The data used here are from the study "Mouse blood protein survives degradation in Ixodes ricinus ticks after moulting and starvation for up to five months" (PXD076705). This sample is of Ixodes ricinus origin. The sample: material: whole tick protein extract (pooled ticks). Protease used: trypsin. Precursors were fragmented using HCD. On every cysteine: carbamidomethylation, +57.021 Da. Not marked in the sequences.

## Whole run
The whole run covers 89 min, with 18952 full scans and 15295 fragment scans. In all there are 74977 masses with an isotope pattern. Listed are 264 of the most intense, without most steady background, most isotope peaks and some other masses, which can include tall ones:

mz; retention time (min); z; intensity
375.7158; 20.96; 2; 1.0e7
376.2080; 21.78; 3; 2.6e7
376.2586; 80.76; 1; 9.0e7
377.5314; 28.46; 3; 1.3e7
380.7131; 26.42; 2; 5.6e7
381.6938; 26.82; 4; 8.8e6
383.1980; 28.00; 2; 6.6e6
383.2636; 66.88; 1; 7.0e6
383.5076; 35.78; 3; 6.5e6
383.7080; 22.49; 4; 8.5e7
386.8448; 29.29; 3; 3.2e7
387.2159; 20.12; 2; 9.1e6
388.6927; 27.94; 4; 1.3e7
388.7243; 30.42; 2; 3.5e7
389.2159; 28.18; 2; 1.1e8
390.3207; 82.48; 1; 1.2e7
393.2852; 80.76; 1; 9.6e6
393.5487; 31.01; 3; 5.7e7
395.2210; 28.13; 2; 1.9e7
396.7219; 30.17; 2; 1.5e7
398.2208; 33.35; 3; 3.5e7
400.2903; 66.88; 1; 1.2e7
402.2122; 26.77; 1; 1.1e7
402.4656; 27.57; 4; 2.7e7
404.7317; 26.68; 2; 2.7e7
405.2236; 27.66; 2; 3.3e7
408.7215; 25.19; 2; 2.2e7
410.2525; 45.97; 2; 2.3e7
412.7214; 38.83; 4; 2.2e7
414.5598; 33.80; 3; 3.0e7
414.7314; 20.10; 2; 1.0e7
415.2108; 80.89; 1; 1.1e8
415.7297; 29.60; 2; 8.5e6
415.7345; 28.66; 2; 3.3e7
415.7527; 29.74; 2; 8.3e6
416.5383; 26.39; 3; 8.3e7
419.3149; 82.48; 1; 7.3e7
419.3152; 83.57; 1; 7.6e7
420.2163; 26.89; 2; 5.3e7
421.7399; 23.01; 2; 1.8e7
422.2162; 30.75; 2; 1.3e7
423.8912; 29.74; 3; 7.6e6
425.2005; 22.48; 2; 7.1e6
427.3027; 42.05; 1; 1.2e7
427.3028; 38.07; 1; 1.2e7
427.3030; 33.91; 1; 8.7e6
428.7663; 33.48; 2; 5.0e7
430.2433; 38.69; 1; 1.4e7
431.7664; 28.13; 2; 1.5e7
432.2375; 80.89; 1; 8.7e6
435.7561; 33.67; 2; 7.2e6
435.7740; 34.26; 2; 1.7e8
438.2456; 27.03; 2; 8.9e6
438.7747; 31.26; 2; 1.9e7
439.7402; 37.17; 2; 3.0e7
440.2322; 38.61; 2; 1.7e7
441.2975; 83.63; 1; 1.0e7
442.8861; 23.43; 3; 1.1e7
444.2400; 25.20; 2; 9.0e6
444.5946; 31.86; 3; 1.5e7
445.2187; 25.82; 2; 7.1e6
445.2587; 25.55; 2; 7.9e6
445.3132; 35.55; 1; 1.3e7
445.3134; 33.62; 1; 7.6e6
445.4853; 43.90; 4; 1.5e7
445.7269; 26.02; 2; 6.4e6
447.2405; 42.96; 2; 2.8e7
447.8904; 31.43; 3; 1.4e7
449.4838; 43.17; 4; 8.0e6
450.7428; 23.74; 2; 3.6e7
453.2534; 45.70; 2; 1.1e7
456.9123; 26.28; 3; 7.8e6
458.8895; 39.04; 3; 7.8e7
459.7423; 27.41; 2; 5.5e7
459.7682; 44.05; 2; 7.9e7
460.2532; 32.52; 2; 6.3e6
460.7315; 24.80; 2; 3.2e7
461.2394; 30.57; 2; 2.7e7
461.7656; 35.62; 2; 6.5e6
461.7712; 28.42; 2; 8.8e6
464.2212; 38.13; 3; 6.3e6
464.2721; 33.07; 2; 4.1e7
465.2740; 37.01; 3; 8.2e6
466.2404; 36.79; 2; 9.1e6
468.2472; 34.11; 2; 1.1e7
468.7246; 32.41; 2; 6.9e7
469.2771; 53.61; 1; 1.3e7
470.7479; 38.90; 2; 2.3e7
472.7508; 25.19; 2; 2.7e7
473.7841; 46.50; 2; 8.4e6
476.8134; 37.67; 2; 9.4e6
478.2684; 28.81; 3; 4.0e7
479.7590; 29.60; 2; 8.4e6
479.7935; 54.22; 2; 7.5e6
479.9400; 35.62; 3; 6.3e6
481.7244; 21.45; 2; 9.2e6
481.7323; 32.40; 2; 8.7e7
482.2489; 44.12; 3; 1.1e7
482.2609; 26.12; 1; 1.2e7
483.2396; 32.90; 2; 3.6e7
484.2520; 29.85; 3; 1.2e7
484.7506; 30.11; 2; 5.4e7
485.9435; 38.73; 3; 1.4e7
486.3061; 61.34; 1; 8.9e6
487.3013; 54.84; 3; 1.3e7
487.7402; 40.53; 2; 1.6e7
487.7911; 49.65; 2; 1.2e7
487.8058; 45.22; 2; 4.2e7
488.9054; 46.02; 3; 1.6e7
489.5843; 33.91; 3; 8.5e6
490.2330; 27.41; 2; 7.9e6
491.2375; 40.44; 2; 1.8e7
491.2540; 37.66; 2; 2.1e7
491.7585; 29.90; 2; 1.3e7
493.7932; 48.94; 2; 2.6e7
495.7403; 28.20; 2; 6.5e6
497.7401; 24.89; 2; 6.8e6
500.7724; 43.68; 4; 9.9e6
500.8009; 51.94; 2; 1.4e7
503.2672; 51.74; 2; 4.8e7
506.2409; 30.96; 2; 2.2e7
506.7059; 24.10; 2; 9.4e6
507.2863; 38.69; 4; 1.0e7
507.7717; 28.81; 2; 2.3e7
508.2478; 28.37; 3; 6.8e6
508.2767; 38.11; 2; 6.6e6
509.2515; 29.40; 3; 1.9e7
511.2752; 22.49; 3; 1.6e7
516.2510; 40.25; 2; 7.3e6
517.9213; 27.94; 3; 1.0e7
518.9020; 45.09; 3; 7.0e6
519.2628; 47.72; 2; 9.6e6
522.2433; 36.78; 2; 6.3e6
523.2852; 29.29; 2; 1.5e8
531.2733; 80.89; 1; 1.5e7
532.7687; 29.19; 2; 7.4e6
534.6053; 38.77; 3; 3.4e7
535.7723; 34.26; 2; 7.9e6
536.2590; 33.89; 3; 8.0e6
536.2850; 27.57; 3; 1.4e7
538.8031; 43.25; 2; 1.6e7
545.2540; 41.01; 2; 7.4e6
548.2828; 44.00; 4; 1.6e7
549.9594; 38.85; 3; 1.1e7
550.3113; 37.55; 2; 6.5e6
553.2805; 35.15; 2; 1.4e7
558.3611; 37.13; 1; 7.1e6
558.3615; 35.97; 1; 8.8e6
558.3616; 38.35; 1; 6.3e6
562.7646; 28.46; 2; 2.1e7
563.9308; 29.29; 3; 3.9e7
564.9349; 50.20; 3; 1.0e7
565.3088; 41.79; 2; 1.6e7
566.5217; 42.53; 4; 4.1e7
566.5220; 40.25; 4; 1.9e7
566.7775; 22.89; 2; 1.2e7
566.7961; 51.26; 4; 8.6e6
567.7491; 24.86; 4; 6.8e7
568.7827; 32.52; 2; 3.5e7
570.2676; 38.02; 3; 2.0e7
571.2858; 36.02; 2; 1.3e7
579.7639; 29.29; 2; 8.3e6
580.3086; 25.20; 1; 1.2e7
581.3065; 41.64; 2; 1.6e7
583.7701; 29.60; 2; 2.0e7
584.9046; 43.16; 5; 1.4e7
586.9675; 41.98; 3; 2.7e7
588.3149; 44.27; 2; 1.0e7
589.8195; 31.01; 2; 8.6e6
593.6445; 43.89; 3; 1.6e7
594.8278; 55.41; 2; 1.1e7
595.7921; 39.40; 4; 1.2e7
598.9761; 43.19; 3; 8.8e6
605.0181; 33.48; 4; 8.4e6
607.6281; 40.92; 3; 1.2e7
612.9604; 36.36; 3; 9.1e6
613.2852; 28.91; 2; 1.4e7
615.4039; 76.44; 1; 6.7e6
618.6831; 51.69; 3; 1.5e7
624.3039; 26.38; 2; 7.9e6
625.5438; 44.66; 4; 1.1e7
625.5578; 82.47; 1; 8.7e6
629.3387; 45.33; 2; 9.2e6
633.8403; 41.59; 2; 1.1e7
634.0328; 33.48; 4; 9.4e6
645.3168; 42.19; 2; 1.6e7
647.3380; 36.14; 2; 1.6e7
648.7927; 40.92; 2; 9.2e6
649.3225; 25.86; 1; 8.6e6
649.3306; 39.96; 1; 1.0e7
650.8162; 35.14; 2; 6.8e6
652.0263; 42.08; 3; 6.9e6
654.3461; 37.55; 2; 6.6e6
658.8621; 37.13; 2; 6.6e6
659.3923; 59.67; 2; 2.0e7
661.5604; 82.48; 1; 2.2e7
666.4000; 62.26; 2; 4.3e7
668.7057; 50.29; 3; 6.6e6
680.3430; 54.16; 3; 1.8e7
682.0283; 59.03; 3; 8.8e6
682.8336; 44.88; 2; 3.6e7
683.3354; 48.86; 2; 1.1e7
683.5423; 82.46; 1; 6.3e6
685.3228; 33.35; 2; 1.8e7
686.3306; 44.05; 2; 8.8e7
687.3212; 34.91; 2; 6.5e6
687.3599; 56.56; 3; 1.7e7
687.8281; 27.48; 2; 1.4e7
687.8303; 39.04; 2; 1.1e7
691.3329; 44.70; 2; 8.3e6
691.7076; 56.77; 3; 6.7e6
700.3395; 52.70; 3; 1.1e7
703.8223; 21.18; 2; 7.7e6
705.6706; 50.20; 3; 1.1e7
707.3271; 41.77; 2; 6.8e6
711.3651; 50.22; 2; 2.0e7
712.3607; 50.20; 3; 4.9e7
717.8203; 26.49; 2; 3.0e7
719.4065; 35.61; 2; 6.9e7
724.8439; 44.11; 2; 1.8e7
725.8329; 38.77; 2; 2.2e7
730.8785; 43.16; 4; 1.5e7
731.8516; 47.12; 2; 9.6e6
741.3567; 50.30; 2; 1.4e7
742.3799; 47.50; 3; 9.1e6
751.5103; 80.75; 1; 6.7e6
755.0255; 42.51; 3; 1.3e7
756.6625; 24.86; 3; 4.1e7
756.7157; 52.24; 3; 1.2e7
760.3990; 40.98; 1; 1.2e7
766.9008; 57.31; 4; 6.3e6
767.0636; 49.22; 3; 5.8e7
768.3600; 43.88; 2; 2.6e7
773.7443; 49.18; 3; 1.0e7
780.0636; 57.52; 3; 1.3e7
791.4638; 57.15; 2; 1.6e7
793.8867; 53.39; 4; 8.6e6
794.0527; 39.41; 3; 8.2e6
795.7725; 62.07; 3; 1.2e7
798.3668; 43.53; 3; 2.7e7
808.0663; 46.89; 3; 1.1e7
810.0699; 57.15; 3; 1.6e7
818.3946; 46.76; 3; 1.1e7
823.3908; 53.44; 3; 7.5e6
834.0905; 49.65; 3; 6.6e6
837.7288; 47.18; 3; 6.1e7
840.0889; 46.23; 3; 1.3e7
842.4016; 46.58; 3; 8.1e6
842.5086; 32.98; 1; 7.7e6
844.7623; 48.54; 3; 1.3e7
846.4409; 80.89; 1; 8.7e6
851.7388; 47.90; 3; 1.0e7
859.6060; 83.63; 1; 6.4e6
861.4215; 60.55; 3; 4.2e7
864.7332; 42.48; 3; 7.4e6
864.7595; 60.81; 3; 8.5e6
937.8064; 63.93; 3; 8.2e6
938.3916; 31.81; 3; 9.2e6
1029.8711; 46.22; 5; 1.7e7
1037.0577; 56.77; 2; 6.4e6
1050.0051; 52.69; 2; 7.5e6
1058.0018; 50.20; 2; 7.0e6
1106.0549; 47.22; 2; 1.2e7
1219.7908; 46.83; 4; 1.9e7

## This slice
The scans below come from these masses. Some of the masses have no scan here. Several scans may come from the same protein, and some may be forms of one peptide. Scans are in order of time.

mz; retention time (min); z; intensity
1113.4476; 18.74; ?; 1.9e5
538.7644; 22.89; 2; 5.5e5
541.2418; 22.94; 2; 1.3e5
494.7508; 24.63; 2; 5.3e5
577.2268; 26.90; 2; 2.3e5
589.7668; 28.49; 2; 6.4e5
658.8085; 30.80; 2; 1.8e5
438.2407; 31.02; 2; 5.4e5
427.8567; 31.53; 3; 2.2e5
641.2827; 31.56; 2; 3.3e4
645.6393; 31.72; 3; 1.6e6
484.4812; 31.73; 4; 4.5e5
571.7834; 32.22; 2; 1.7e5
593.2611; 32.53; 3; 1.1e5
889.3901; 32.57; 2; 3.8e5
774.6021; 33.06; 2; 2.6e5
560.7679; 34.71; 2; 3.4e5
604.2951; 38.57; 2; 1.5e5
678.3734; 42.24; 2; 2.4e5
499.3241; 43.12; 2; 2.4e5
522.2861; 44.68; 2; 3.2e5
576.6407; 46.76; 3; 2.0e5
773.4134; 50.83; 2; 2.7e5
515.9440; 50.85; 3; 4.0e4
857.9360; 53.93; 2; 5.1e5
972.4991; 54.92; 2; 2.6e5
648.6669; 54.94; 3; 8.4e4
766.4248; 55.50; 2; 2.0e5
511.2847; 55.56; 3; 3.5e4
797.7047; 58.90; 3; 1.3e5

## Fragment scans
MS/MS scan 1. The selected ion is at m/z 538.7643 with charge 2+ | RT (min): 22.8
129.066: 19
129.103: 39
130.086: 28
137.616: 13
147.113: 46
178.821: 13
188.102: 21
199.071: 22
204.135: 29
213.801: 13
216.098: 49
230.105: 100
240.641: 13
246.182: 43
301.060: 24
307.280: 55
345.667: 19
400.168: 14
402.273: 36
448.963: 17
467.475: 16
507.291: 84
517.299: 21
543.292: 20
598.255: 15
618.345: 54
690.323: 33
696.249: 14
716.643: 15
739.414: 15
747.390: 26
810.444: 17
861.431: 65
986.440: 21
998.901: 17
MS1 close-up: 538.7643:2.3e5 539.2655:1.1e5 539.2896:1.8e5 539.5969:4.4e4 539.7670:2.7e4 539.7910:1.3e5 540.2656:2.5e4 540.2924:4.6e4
Candidate: TNNETDGVVK
Estimated probability: 0.99
Protein: Dihydrolipoyl dehydrogenase (A0A0K8RQB8)
Annotation: 129.103 -> y1-H2O; 130.086 -> y1-NH3; 147.113 -> y1; 188.102 -> a2; 199.071 -> b2-NH3; 216.098 -> b2; 246.182 -> y2; 402.273 -> y4; 517.299 -> y5; 618.345 -> y6; 747.390 -> y7; 861.431 -> y8

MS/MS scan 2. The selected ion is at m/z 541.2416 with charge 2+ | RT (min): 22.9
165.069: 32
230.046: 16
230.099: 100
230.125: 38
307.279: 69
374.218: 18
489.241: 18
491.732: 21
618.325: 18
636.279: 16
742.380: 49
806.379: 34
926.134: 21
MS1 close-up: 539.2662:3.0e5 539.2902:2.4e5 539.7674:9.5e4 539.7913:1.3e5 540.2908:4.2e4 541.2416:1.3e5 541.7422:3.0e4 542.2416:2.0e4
Candidate: M(ox)QGLM(ox)DQAR
Estimated probability: 0.99
Protein: Malate dehydrogenase (A0A0K8RNA1)
Annotation: 374.218 -> y3; 489.241 -> y4; 636.279 -> y5; 742.380 -> y7-CH4SO; 806.379 -> y7

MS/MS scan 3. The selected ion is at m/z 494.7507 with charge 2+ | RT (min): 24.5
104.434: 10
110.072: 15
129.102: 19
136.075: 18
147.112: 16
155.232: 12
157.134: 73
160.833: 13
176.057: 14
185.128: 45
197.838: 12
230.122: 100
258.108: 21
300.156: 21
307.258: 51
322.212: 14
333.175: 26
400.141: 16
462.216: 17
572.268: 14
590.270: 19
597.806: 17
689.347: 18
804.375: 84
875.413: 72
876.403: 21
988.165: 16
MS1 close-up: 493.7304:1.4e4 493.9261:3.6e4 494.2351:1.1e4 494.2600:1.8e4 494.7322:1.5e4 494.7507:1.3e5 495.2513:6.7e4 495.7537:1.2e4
Candidate: IADVQEADK
Estimated probability: 0.99
Protein: Putative formyltetrahydrofolate dehydrogenase (A0A6B0VEL5)
Annotation: 129.102 -> y1-H2O; 147.112 -> y1; 157.134 -> a2; 185.128 -> b2; 258.108 -> QE internal; 300.156 -> b3; 333.175 -> y3; 462.216 -> y4; 572.268 -> y5-H2O; 590.270 -> y5; 689.347 -> y6; 804.375 -> y7; 875.413 -> y8

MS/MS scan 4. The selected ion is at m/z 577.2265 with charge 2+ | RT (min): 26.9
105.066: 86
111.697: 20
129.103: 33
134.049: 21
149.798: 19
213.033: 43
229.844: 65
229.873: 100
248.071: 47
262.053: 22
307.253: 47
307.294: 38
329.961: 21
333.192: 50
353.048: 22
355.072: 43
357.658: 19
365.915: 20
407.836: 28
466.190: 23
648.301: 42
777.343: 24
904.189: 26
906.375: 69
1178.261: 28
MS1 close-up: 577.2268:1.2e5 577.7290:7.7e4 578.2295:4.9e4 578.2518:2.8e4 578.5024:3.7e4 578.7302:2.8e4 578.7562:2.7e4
Candidate: SCEEGEEWK
Estimated probability: 0.99
Protein: Putative inducible metalloproteinase (A0A131Y558)
Annotation: 129.103 -> y1-H2O; 248.071 -> b2; 333.192 -> y2; 648.301 -> y5; 777.343 -> y6; 906.375 -> y7

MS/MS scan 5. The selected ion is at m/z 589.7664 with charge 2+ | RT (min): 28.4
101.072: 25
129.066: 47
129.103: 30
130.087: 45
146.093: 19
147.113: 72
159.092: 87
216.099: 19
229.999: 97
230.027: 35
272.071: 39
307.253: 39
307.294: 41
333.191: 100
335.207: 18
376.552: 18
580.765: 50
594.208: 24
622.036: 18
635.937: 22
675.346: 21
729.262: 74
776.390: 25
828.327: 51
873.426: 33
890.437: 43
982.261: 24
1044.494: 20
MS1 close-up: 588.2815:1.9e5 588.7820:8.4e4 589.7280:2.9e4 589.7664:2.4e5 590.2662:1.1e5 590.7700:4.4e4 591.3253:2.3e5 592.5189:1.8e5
Candidate: QCNTNEVWK
Estimated probability: 0.98
Protein: Putative inducible metalloproteinase (A0A147BD52)
Annotation: 101.072 -> a1; 129.103 -> y1-H2O; 130.087 -> y1-NH3; 147.113 -> y1; 159.092 -> immonium W; 216.099 -> NT internal; 272.071 -> b2-NH3; 333.191 -> y2; 580.765 -> parent-H2O++; 675.346 -> y5; 729.262 -> b6-H2O; 776.390 -> y6; 828.327 -> b7-H2O; 890.437 -> y7

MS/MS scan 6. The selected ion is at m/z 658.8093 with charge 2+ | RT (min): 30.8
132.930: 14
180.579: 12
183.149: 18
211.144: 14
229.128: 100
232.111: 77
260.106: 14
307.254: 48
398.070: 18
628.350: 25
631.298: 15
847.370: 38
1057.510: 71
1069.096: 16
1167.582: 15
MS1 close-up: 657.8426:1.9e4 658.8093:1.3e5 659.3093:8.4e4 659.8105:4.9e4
Candidate: CVPLSECPQAR
Estimated probability: 0.85
Not ruled out: anything else (prob. 0.15)
Protein: Putative inducible metalloproteinase (A0A147BD52)
Annotation: 183.149 -> PL-CO internal; 211.144 -> PL internal; 229.128 -> y2-NH3; 232.111 -> a2; 260.106 -> b2; 631.298 -> y5; 847.370 -> y7; 1057.510 -> y9

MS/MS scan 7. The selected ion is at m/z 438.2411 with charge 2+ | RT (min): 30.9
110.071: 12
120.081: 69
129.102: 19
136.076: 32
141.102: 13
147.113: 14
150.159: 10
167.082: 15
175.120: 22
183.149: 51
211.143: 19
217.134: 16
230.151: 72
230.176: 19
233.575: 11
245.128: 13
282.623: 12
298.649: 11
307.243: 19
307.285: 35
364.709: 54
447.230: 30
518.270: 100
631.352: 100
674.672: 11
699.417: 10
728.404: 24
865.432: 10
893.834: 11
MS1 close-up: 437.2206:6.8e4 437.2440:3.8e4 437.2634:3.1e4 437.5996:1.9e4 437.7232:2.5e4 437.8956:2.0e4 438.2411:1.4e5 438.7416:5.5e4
Candidate: FPLAANSR
Estimated probability: 0.99
Protein: Dihydrolipoyl dehydrogenase (A0A0K8RQB8)
Annotation: 120.081 -> immonium F; 175.120 -> y1; 183.149 -> PL-CO internal; 211.143 -> PL internal; 217.134 -> a2; 245.128 -> b2; 364.709 -> y7++; 447.230 -> y4; 518.270 -> y5; 631.352 -> y6; 728.404 -> y7

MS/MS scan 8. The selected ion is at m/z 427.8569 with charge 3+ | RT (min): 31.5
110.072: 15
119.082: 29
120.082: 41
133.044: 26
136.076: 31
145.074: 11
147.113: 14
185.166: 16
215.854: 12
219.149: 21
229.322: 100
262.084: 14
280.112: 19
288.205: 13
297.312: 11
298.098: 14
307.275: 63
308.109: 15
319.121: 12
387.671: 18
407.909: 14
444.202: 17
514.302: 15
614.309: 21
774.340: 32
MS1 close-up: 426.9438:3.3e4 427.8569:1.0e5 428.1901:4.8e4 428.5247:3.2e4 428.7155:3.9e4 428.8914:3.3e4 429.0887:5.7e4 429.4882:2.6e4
Candidate: TCFVCGLCHK
Estimated probability: 0.99
Protein: Putative regulatory protein mlp (V5IJP6)
Annotation: 110.072 -> immonium H; 120.082 -> immonium F; 133.044 -> immonium C(cam); 147.113 -> y1; 262.084 -> b2; 387.671 -> y6++; 444.202 -> y3; 614.309 -> y5; 774.340 -> y6

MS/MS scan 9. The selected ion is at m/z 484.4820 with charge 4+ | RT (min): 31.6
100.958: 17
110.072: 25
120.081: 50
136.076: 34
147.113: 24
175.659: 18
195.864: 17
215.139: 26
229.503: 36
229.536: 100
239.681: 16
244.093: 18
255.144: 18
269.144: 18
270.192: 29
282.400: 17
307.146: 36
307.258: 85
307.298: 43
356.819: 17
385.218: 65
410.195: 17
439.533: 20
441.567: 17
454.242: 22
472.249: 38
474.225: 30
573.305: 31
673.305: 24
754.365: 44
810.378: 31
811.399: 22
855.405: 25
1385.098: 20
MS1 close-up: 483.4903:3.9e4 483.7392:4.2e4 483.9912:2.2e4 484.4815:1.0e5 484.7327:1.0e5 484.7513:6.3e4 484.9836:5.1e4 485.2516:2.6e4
Candidate: RLDSTNATEHGGELFCK
Estimated probability: 0.99
Protein: Putative regulatory protein mlp (V5IJP6)
Annotation: 110.072 -> immonium H; 120.081 -> immonium F; 147.113 -> y1; 244.093 -> GGE internal; 270.192 -> b2; 307.146 -> y2; 385.218 -> b3; 454.242 -> b4-H2O; 472.249 -> b4; 474.225 -> y8++; 573.305 -> b5; 673.305 -> y12-NH3++; 810.378 -> y7

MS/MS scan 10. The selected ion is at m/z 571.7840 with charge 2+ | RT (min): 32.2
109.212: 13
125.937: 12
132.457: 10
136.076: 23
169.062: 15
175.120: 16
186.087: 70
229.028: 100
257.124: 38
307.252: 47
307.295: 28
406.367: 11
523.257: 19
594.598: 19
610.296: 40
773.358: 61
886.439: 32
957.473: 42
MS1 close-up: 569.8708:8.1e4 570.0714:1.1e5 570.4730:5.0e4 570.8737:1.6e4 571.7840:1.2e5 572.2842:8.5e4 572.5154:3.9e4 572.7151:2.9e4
Candidate: GQALYSGYGAR
Estimated probability: 0.99
Protein: Putative cuticular protein (A0A147BHE7)
Annotation: 136.076 -> immonium Y; 169.062 -> b2-NH3; 175.120 -> y1; 186.087 -> b2; 257.124 -> b3; 523.257 -> y5; 610.296 -> y6; 773.358 -> y7; 886.439 -> y8; 957.473 -> y9

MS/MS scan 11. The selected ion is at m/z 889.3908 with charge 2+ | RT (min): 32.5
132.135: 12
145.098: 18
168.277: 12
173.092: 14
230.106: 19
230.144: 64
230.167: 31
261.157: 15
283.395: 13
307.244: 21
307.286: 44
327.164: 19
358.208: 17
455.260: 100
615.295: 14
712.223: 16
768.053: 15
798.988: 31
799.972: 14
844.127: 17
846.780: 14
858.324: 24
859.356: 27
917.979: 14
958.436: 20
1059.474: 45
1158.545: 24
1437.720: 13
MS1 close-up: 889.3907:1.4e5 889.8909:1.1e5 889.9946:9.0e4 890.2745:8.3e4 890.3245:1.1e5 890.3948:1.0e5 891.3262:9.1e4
Candidate: TAEGTCVTVDECPPGGK
Estimated probability: 0.99
Protein: Putative inducible metalloproteinase (A0A147BD52)
Annotation: 145.098 -> a2; 173.092 -> b2; 261.157 -> y3; 358.208 -> y4; 455.260 -> y5; 615.295 -> y6; 859.356 -> y8; 958.436 -> y9; 1059.474 -> y10; 1158.545 -> y11

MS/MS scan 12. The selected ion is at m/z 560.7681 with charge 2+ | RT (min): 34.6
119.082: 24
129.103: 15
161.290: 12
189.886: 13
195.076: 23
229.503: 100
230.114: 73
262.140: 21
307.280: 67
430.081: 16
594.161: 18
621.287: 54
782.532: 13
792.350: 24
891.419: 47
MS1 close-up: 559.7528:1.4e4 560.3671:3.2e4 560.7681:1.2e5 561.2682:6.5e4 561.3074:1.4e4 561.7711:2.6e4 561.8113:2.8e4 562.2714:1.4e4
Candidate: TQVGNPFDDK
Estimated probability: 0.90
Protein: Putative formyltetrahydrofolate dehydrogenase (A0A6B0VEL5)
Annotation: 129.103 -> y1-H2O; 230.114 -> b2; 262.140 -> y2; 621.287 -> y5; 792.350 -> y7; 891.419 -> y8

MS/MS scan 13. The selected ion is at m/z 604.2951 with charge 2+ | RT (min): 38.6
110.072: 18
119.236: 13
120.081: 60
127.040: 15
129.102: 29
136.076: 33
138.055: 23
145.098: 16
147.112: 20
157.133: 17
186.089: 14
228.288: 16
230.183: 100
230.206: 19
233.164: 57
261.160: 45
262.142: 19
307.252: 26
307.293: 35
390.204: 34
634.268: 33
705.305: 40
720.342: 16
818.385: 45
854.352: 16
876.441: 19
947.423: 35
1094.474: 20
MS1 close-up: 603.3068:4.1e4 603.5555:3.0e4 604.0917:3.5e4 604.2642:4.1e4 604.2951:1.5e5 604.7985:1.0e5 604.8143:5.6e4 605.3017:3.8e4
Candidate: IFEIAGGEEDK
Estimated probability: 0.99
Protein: Putative salivary lipocalin (A0A0K8R8X1)
Annotation: 120.081 -> immonium F; 129.102 -> y1-H2O; 147.112 -> y1; 186.089 -> AGG internal; 233.164 -> a2; 261.160 -> b2; 262.142 -> y2; 390.204 -> b3; 634.268 -> y6; 705.305 -> y7; 818.385 -> y8; 947.423 -> y9

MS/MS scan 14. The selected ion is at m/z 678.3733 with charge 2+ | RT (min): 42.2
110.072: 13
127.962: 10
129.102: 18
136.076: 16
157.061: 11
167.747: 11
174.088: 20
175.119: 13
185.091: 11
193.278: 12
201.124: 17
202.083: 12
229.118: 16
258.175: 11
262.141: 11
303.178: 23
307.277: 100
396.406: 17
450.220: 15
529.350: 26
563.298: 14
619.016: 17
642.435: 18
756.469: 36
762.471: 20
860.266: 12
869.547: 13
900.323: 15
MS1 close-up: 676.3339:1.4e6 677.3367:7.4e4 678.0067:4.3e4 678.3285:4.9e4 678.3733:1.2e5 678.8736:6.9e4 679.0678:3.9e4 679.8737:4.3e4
Candidate: NSGNNLNLLIQR
Estimated probability: 0.99
Protein: Putative z band alternatively spliced pdz-motif protein 66 (V5I225)
Annotation: 174.088 -> a2; 175.119 -> y1; 202.083 -> b2; 303.178 -> y2; 529.350 -> y4; 642.435 -> y5; 756.469 -> y6; 869.547 -> y7

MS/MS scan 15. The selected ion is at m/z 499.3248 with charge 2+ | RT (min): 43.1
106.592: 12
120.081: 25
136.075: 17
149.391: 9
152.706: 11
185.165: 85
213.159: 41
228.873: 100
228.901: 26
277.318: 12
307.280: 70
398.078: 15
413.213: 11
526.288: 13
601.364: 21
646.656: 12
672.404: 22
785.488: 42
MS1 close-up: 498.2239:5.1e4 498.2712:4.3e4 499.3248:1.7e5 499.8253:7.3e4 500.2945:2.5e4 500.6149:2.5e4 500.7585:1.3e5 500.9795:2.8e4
Candidate: LVIANNLLK
Estimated probability: 0.90
Protein: Short-chain specific acyl-CoA dehydrogenase, mitochondrial (A0A131XVA7)
Annotation: 185.165 -> a2; 213.159 -> b2; 413.213 -> IANN internal; 601.364 -> y5; 672.404 -> y6; 785.488 -> y7

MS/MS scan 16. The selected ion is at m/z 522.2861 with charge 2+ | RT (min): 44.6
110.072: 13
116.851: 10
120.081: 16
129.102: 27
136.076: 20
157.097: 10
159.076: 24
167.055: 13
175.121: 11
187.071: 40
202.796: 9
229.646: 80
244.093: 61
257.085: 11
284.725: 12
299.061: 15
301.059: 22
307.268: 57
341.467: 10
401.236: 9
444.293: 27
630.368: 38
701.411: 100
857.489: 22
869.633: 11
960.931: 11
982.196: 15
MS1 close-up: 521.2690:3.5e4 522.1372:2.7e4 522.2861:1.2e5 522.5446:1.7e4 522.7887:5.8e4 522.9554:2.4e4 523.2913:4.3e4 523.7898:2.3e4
Candidate: DAGVAWVVAR
Estimated probability: 0.99
Protein: Malate dehydrogenase (A0A0K8RNA1)
Annotation: 129.102 -> GV-CO internal; 157.097 -> GV internal; 159.076 -> a2; 175.121 -> y1; 187.071 -> b2; 244.093 -> b3; 444.293 -> y4; 630.368 -> y5; 701.411 -> y6; 857.489 -> y8

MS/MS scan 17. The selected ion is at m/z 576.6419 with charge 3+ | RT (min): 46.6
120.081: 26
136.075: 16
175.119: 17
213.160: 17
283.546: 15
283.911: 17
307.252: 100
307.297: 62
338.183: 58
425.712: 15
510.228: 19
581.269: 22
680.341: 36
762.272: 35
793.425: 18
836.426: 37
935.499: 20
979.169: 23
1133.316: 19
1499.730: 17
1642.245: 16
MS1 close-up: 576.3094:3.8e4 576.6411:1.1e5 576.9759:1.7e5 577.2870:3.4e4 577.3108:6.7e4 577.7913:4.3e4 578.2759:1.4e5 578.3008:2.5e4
Candidate: VHAQTLADVLVAGDYR
Estimated probability: 0.90
Protein: Malate dehydrogenase (A0A0K8RNA1)
Annotation: 136.075 -> immonium Y; 175.119 -> y1; 213.160 -> VL internal; 338.183 -> y2; 510.228 -> y4; 581.269 -> y5; 680.341 -> y6; 793.425 -> y7; 836.426 -> b8; 935.499 -> b9

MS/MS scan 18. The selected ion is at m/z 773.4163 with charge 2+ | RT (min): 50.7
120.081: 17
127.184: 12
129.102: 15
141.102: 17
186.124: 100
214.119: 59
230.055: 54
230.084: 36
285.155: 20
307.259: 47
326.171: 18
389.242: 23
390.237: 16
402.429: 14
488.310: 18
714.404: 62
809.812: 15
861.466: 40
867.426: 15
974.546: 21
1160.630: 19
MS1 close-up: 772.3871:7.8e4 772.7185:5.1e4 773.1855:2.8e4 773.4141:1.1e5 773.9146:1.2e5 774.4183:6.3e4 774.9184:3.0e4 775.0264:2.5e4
Candidate: NVATGEIFPEVLEK
Estimated probability: 0.90
Protein: Prolyl endopeptidase (A0A0K8RAL1)
Annotation: 120.081 -> immonium F; 129.102 -> y1-H2O; 186.124 -> a2; 214.119 -> b2; 285.155 -> b3; 326.171 -> PEV internal; 389.242 -> y3; 488.310 -> y4; 714.404 -> y6; 861.466 -> y7; 974.546 -> y8; 1160.630 -> y10

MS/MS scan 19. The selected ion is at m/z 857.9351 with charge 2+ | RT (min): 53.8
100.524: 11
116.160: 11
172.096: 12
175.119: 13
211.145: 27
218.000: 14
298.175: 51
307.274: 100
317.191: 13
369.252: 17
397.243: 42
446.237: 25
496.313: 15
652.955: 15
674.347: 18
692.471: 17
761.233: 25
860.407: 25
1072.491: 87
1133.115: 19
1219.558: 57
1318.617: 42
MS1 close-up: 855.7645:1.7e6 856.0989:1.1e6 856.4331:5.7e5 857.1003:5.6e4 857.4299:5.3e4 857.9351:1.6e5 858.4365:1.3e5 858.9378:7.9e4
Candidate: SPLVVFPDADLDEAAR
Estimated probability: 0.99
Protein: Putative formyltetrahydrofolate dehydrogenase (A0A6B0VEL5)
Annotation: 175.119 -> y1; 211.145 -> PL internal; 298.175 -> b3; 317.191 -> y3; 369.252 -> a4; 397.243 -> b4; 446.237 -> y4; 496.313 -> b5; 674.347 -> y6; 860.407 -> y8; 1072.491 -> y10; 1219.558 -> y11; 1318.617 -> y12

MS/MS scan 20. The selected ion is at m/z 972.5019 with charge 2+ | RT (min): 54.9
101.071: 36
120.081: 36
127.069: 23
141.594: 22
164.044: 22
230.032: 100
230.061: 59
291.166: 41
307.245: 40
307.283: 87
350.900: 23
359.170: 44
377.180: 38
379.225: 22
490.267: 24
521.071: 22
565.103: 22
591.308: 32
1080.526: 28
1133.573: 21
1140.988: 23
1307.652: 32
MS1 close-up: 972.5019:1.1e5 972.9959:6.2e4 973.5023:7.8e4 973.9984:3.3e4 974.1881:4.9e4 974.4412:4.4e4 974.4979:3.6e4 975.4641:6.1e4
Candidate: FTQIFINNEFVNSVSGK
Estimated probability: 0.90
Protein: Putative formyltetrahydrofolate dehydrogenase (A0A6B0VEL5)
Annotation: 101.071 -> immonium Q; 120.081 -> immonium F; 291.166 -> y3; 359.170 -> b3-H2O; 377.180 -> b3; 490.267 -> b4; 591.308 -> y6; 1080.526 -> y10; 1307.652 -> y12

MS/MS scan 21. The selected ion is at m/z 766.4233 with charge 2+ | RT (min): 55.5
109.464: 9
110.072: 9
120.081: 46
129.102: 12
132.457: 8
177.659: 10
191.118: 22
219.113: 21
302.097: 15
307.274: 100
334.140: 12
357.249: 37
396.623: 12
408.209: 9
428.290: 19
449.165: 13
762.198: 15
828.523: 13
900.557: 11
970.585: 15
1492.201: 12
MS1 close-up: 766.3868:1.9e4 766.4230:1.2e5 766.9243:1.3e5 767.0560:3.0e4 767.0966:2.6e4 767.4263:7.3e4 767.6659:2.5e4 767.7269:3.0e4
Candidate: FADDLAATLSVAPLK
Estimated probability: 0.99
Protein: Malate dehydrogenase (A0A0K8RNA1)
Annotation: 120.081 -> immonium F; 129.102 -> y1-H2O; 191.118 -> a2; 219.113 -> b2; 302.097 -> ADD internal; 334.140 -> b3; 357.249 -> y3; 428.290 -> y4; 449.165 -> b4; 828.523 -> y8; 970.585 -> y10

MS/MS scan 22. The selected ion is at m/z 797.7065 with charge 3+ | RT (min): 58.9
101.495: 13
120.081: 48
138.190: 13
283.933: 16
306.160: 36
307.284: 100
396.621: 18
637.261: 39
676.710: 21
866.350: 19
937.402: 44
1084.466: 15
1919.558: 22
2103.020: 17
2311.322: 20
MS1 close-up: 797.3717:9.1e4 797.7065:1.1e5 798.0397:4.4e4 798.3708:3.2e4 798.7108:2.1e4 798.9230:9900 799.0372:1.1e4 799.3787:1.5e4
Candidate: IGNEGYFVEPTVFSNVTDDMR with an M+1 precursor
Estimated probability: 0.60
Not ruled out: anything else (prob. 0.40)
Protein: Putative formyltetrahydrofolate dehydrogenase (A0A6B0VEL5), if the peptide is right
Annotation: 120.081 -> immonium F; 306.160 -> y2; 637.261 -> y5; 937.402 -> y8; 1084.466 -> y9

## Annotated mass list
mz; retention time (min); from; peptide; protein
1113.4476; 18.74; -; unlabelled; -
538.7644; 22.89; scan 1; TNNETDGVVK; Dihydrolipoyl dehydrogenase (A0A0K8RQB8)
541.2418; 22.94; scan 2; M(ox)QGLM(ox)DQAR; Malate dehydrogenase (A0A0K8RNA1)
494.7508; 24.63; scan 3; IADVQEADK; Putative formyltetrahydrofolate dehydrogenase (A0A6B0VEL5)
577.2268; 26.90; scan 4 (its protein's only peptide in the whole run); SCEEGEEWK; Putative inducible metalloproteinase (A0A131Y558) (rests on one peptide)
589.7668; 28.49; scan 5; QCNTNEVWK; Putative inducible metalloproteinase (A0A147BD52)
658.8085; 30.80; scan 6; CVPLSECPQAR; Putative inducible metalloproteinase (A0A147BD52)
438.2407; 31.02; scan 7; FPLAANSR; Dihydrolipoyl dehydrogenase (A0A0K8RQB8)
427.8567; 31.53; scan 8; TCFVCGLCHK; Putative regulatory protein mlp (V5IJP6)
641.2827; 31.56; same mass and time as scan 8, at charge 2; TCFVCGLCHK; Putative regulatory protein mlp (V5IJP6)
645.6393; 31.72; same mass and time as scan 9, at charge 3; RLDSTNATEHGGELFCK; Putative regulatory protein mlp (V5IJP6)
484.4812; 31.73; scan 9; RLDSTNATEHGGELFCK; Putative regulatory protein mlp (V5IJP6)
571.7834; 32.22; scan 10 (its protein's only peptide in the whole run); GQALYSGYGAR; Putative cuticular protein (A0A147BHE7) (rests on one peptide)
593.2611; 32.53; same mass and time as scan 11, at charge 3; TAEGTCVTVDECPPGGK; Putative inducible metalloproteinase (A0A147BD52)
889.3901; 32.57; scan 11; TAEGTCVTVDECPPGGK; Putative inducible metalloproteinase (A0A147BD52)
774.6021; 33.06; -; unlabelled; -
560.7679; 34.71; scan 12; TQVGNPFDDK; Putative formyltetrahydrofolate dehydrogenase (A0A6B0VEL5)
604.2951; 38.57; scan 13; IFEIAGGEEDK; Putative salivary lipocalin (A0A0K8R8X1)
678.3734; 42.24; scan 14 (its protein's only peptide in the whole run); NSGNNLNLLIQR; Putative z band alternatively spliced pdz-motif protein 66 (V5I225) (rests on one peptide)
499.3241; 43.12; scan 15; LVIANNLLK; Short-chain specific acyl-CoA dehydrogenase, mitochondrial (A0A131XVA7)
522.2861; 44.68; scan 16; DAGVAWVVAR; Malate dehydrogenase (A0A0K8RNA1)
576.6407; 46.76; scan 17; VHAQTLADVLVAGDYR; Malate dehydrogenase (A0A0K8RNA1)
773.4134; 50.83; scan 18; NVATGEIFPEVLEK; Prolyl endopeptidase (A0A0K8RAL1)
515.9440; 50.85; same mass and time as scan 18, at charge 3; NVATGEIFPEVLEK; Prolyl endopeptidase (A0A0K8RAL1)
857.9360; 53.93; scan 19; SPLVVFPDADLDEAAR; Putative formyltetrahydrofolate dehydrogenase (A0A6B0VEL5)
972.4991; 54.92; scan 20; FTQIFINNEFVNSVSGK; Putative formyltetrahydrofolate dehydrogenase (A0A6B0VEL5)
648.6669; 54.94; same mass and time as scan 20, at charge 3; FTQIFINNEFVNSVSGK; Putative formyltetrahydrofolate dehydrogenase (A0A6B0VEL5)
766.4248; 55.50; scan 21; FADDLAATLSVAPLK; Malate dehydrogenase (A0A0K8RNA1)
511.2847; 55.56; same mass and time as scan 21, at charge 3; FADDLAATLSVAPLK; Malate dehydrogenase (A0A0K8RNA1)
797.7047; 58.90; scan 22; IGNEGYFVEPTVFSNVTDDMR with an M+1 precursor (uncertain); Putative formyltetrahydrofolate dehydrogenase (A0A6B0VEL5), if the peptide is right

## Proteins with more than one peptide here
- Scans 1 and 7: 2 peptides of Dihydrolipoyl dehydrogenase (A0A0K8RQB8). These scans cover residues 455-462 and 465-474 of its 543 residues.
- Scans 2, 16, 17 and 21: 4 peptides of Malate dehydrogenase (A0A0K8RNA1). These scans cover residues 89-104, 168-177, 354-362 and 402-416 of its 418 residues.
- Scans 3, 12, 19 and 20: 4 peptides of Putative formyltetrahydrofolate dehydrogenase (A0A6B0VEL5). These scans cover residues 78-94, 107-115, 331-346 and 389-398 of its 560 residues. Scan 22 may belong here too.
- Scans 5, 6 and 11: 3 peptides of Putative inducible metalloproteinase (A0A147BD52). These scans cover residues 105-113, 151-167 and 234-244 of its 253 residues.
- Scans 8 and 9: 2 peptides of Putative regulatory protein mlp (V5IJP6). These scans cover residues 32-58 of its 118 residues.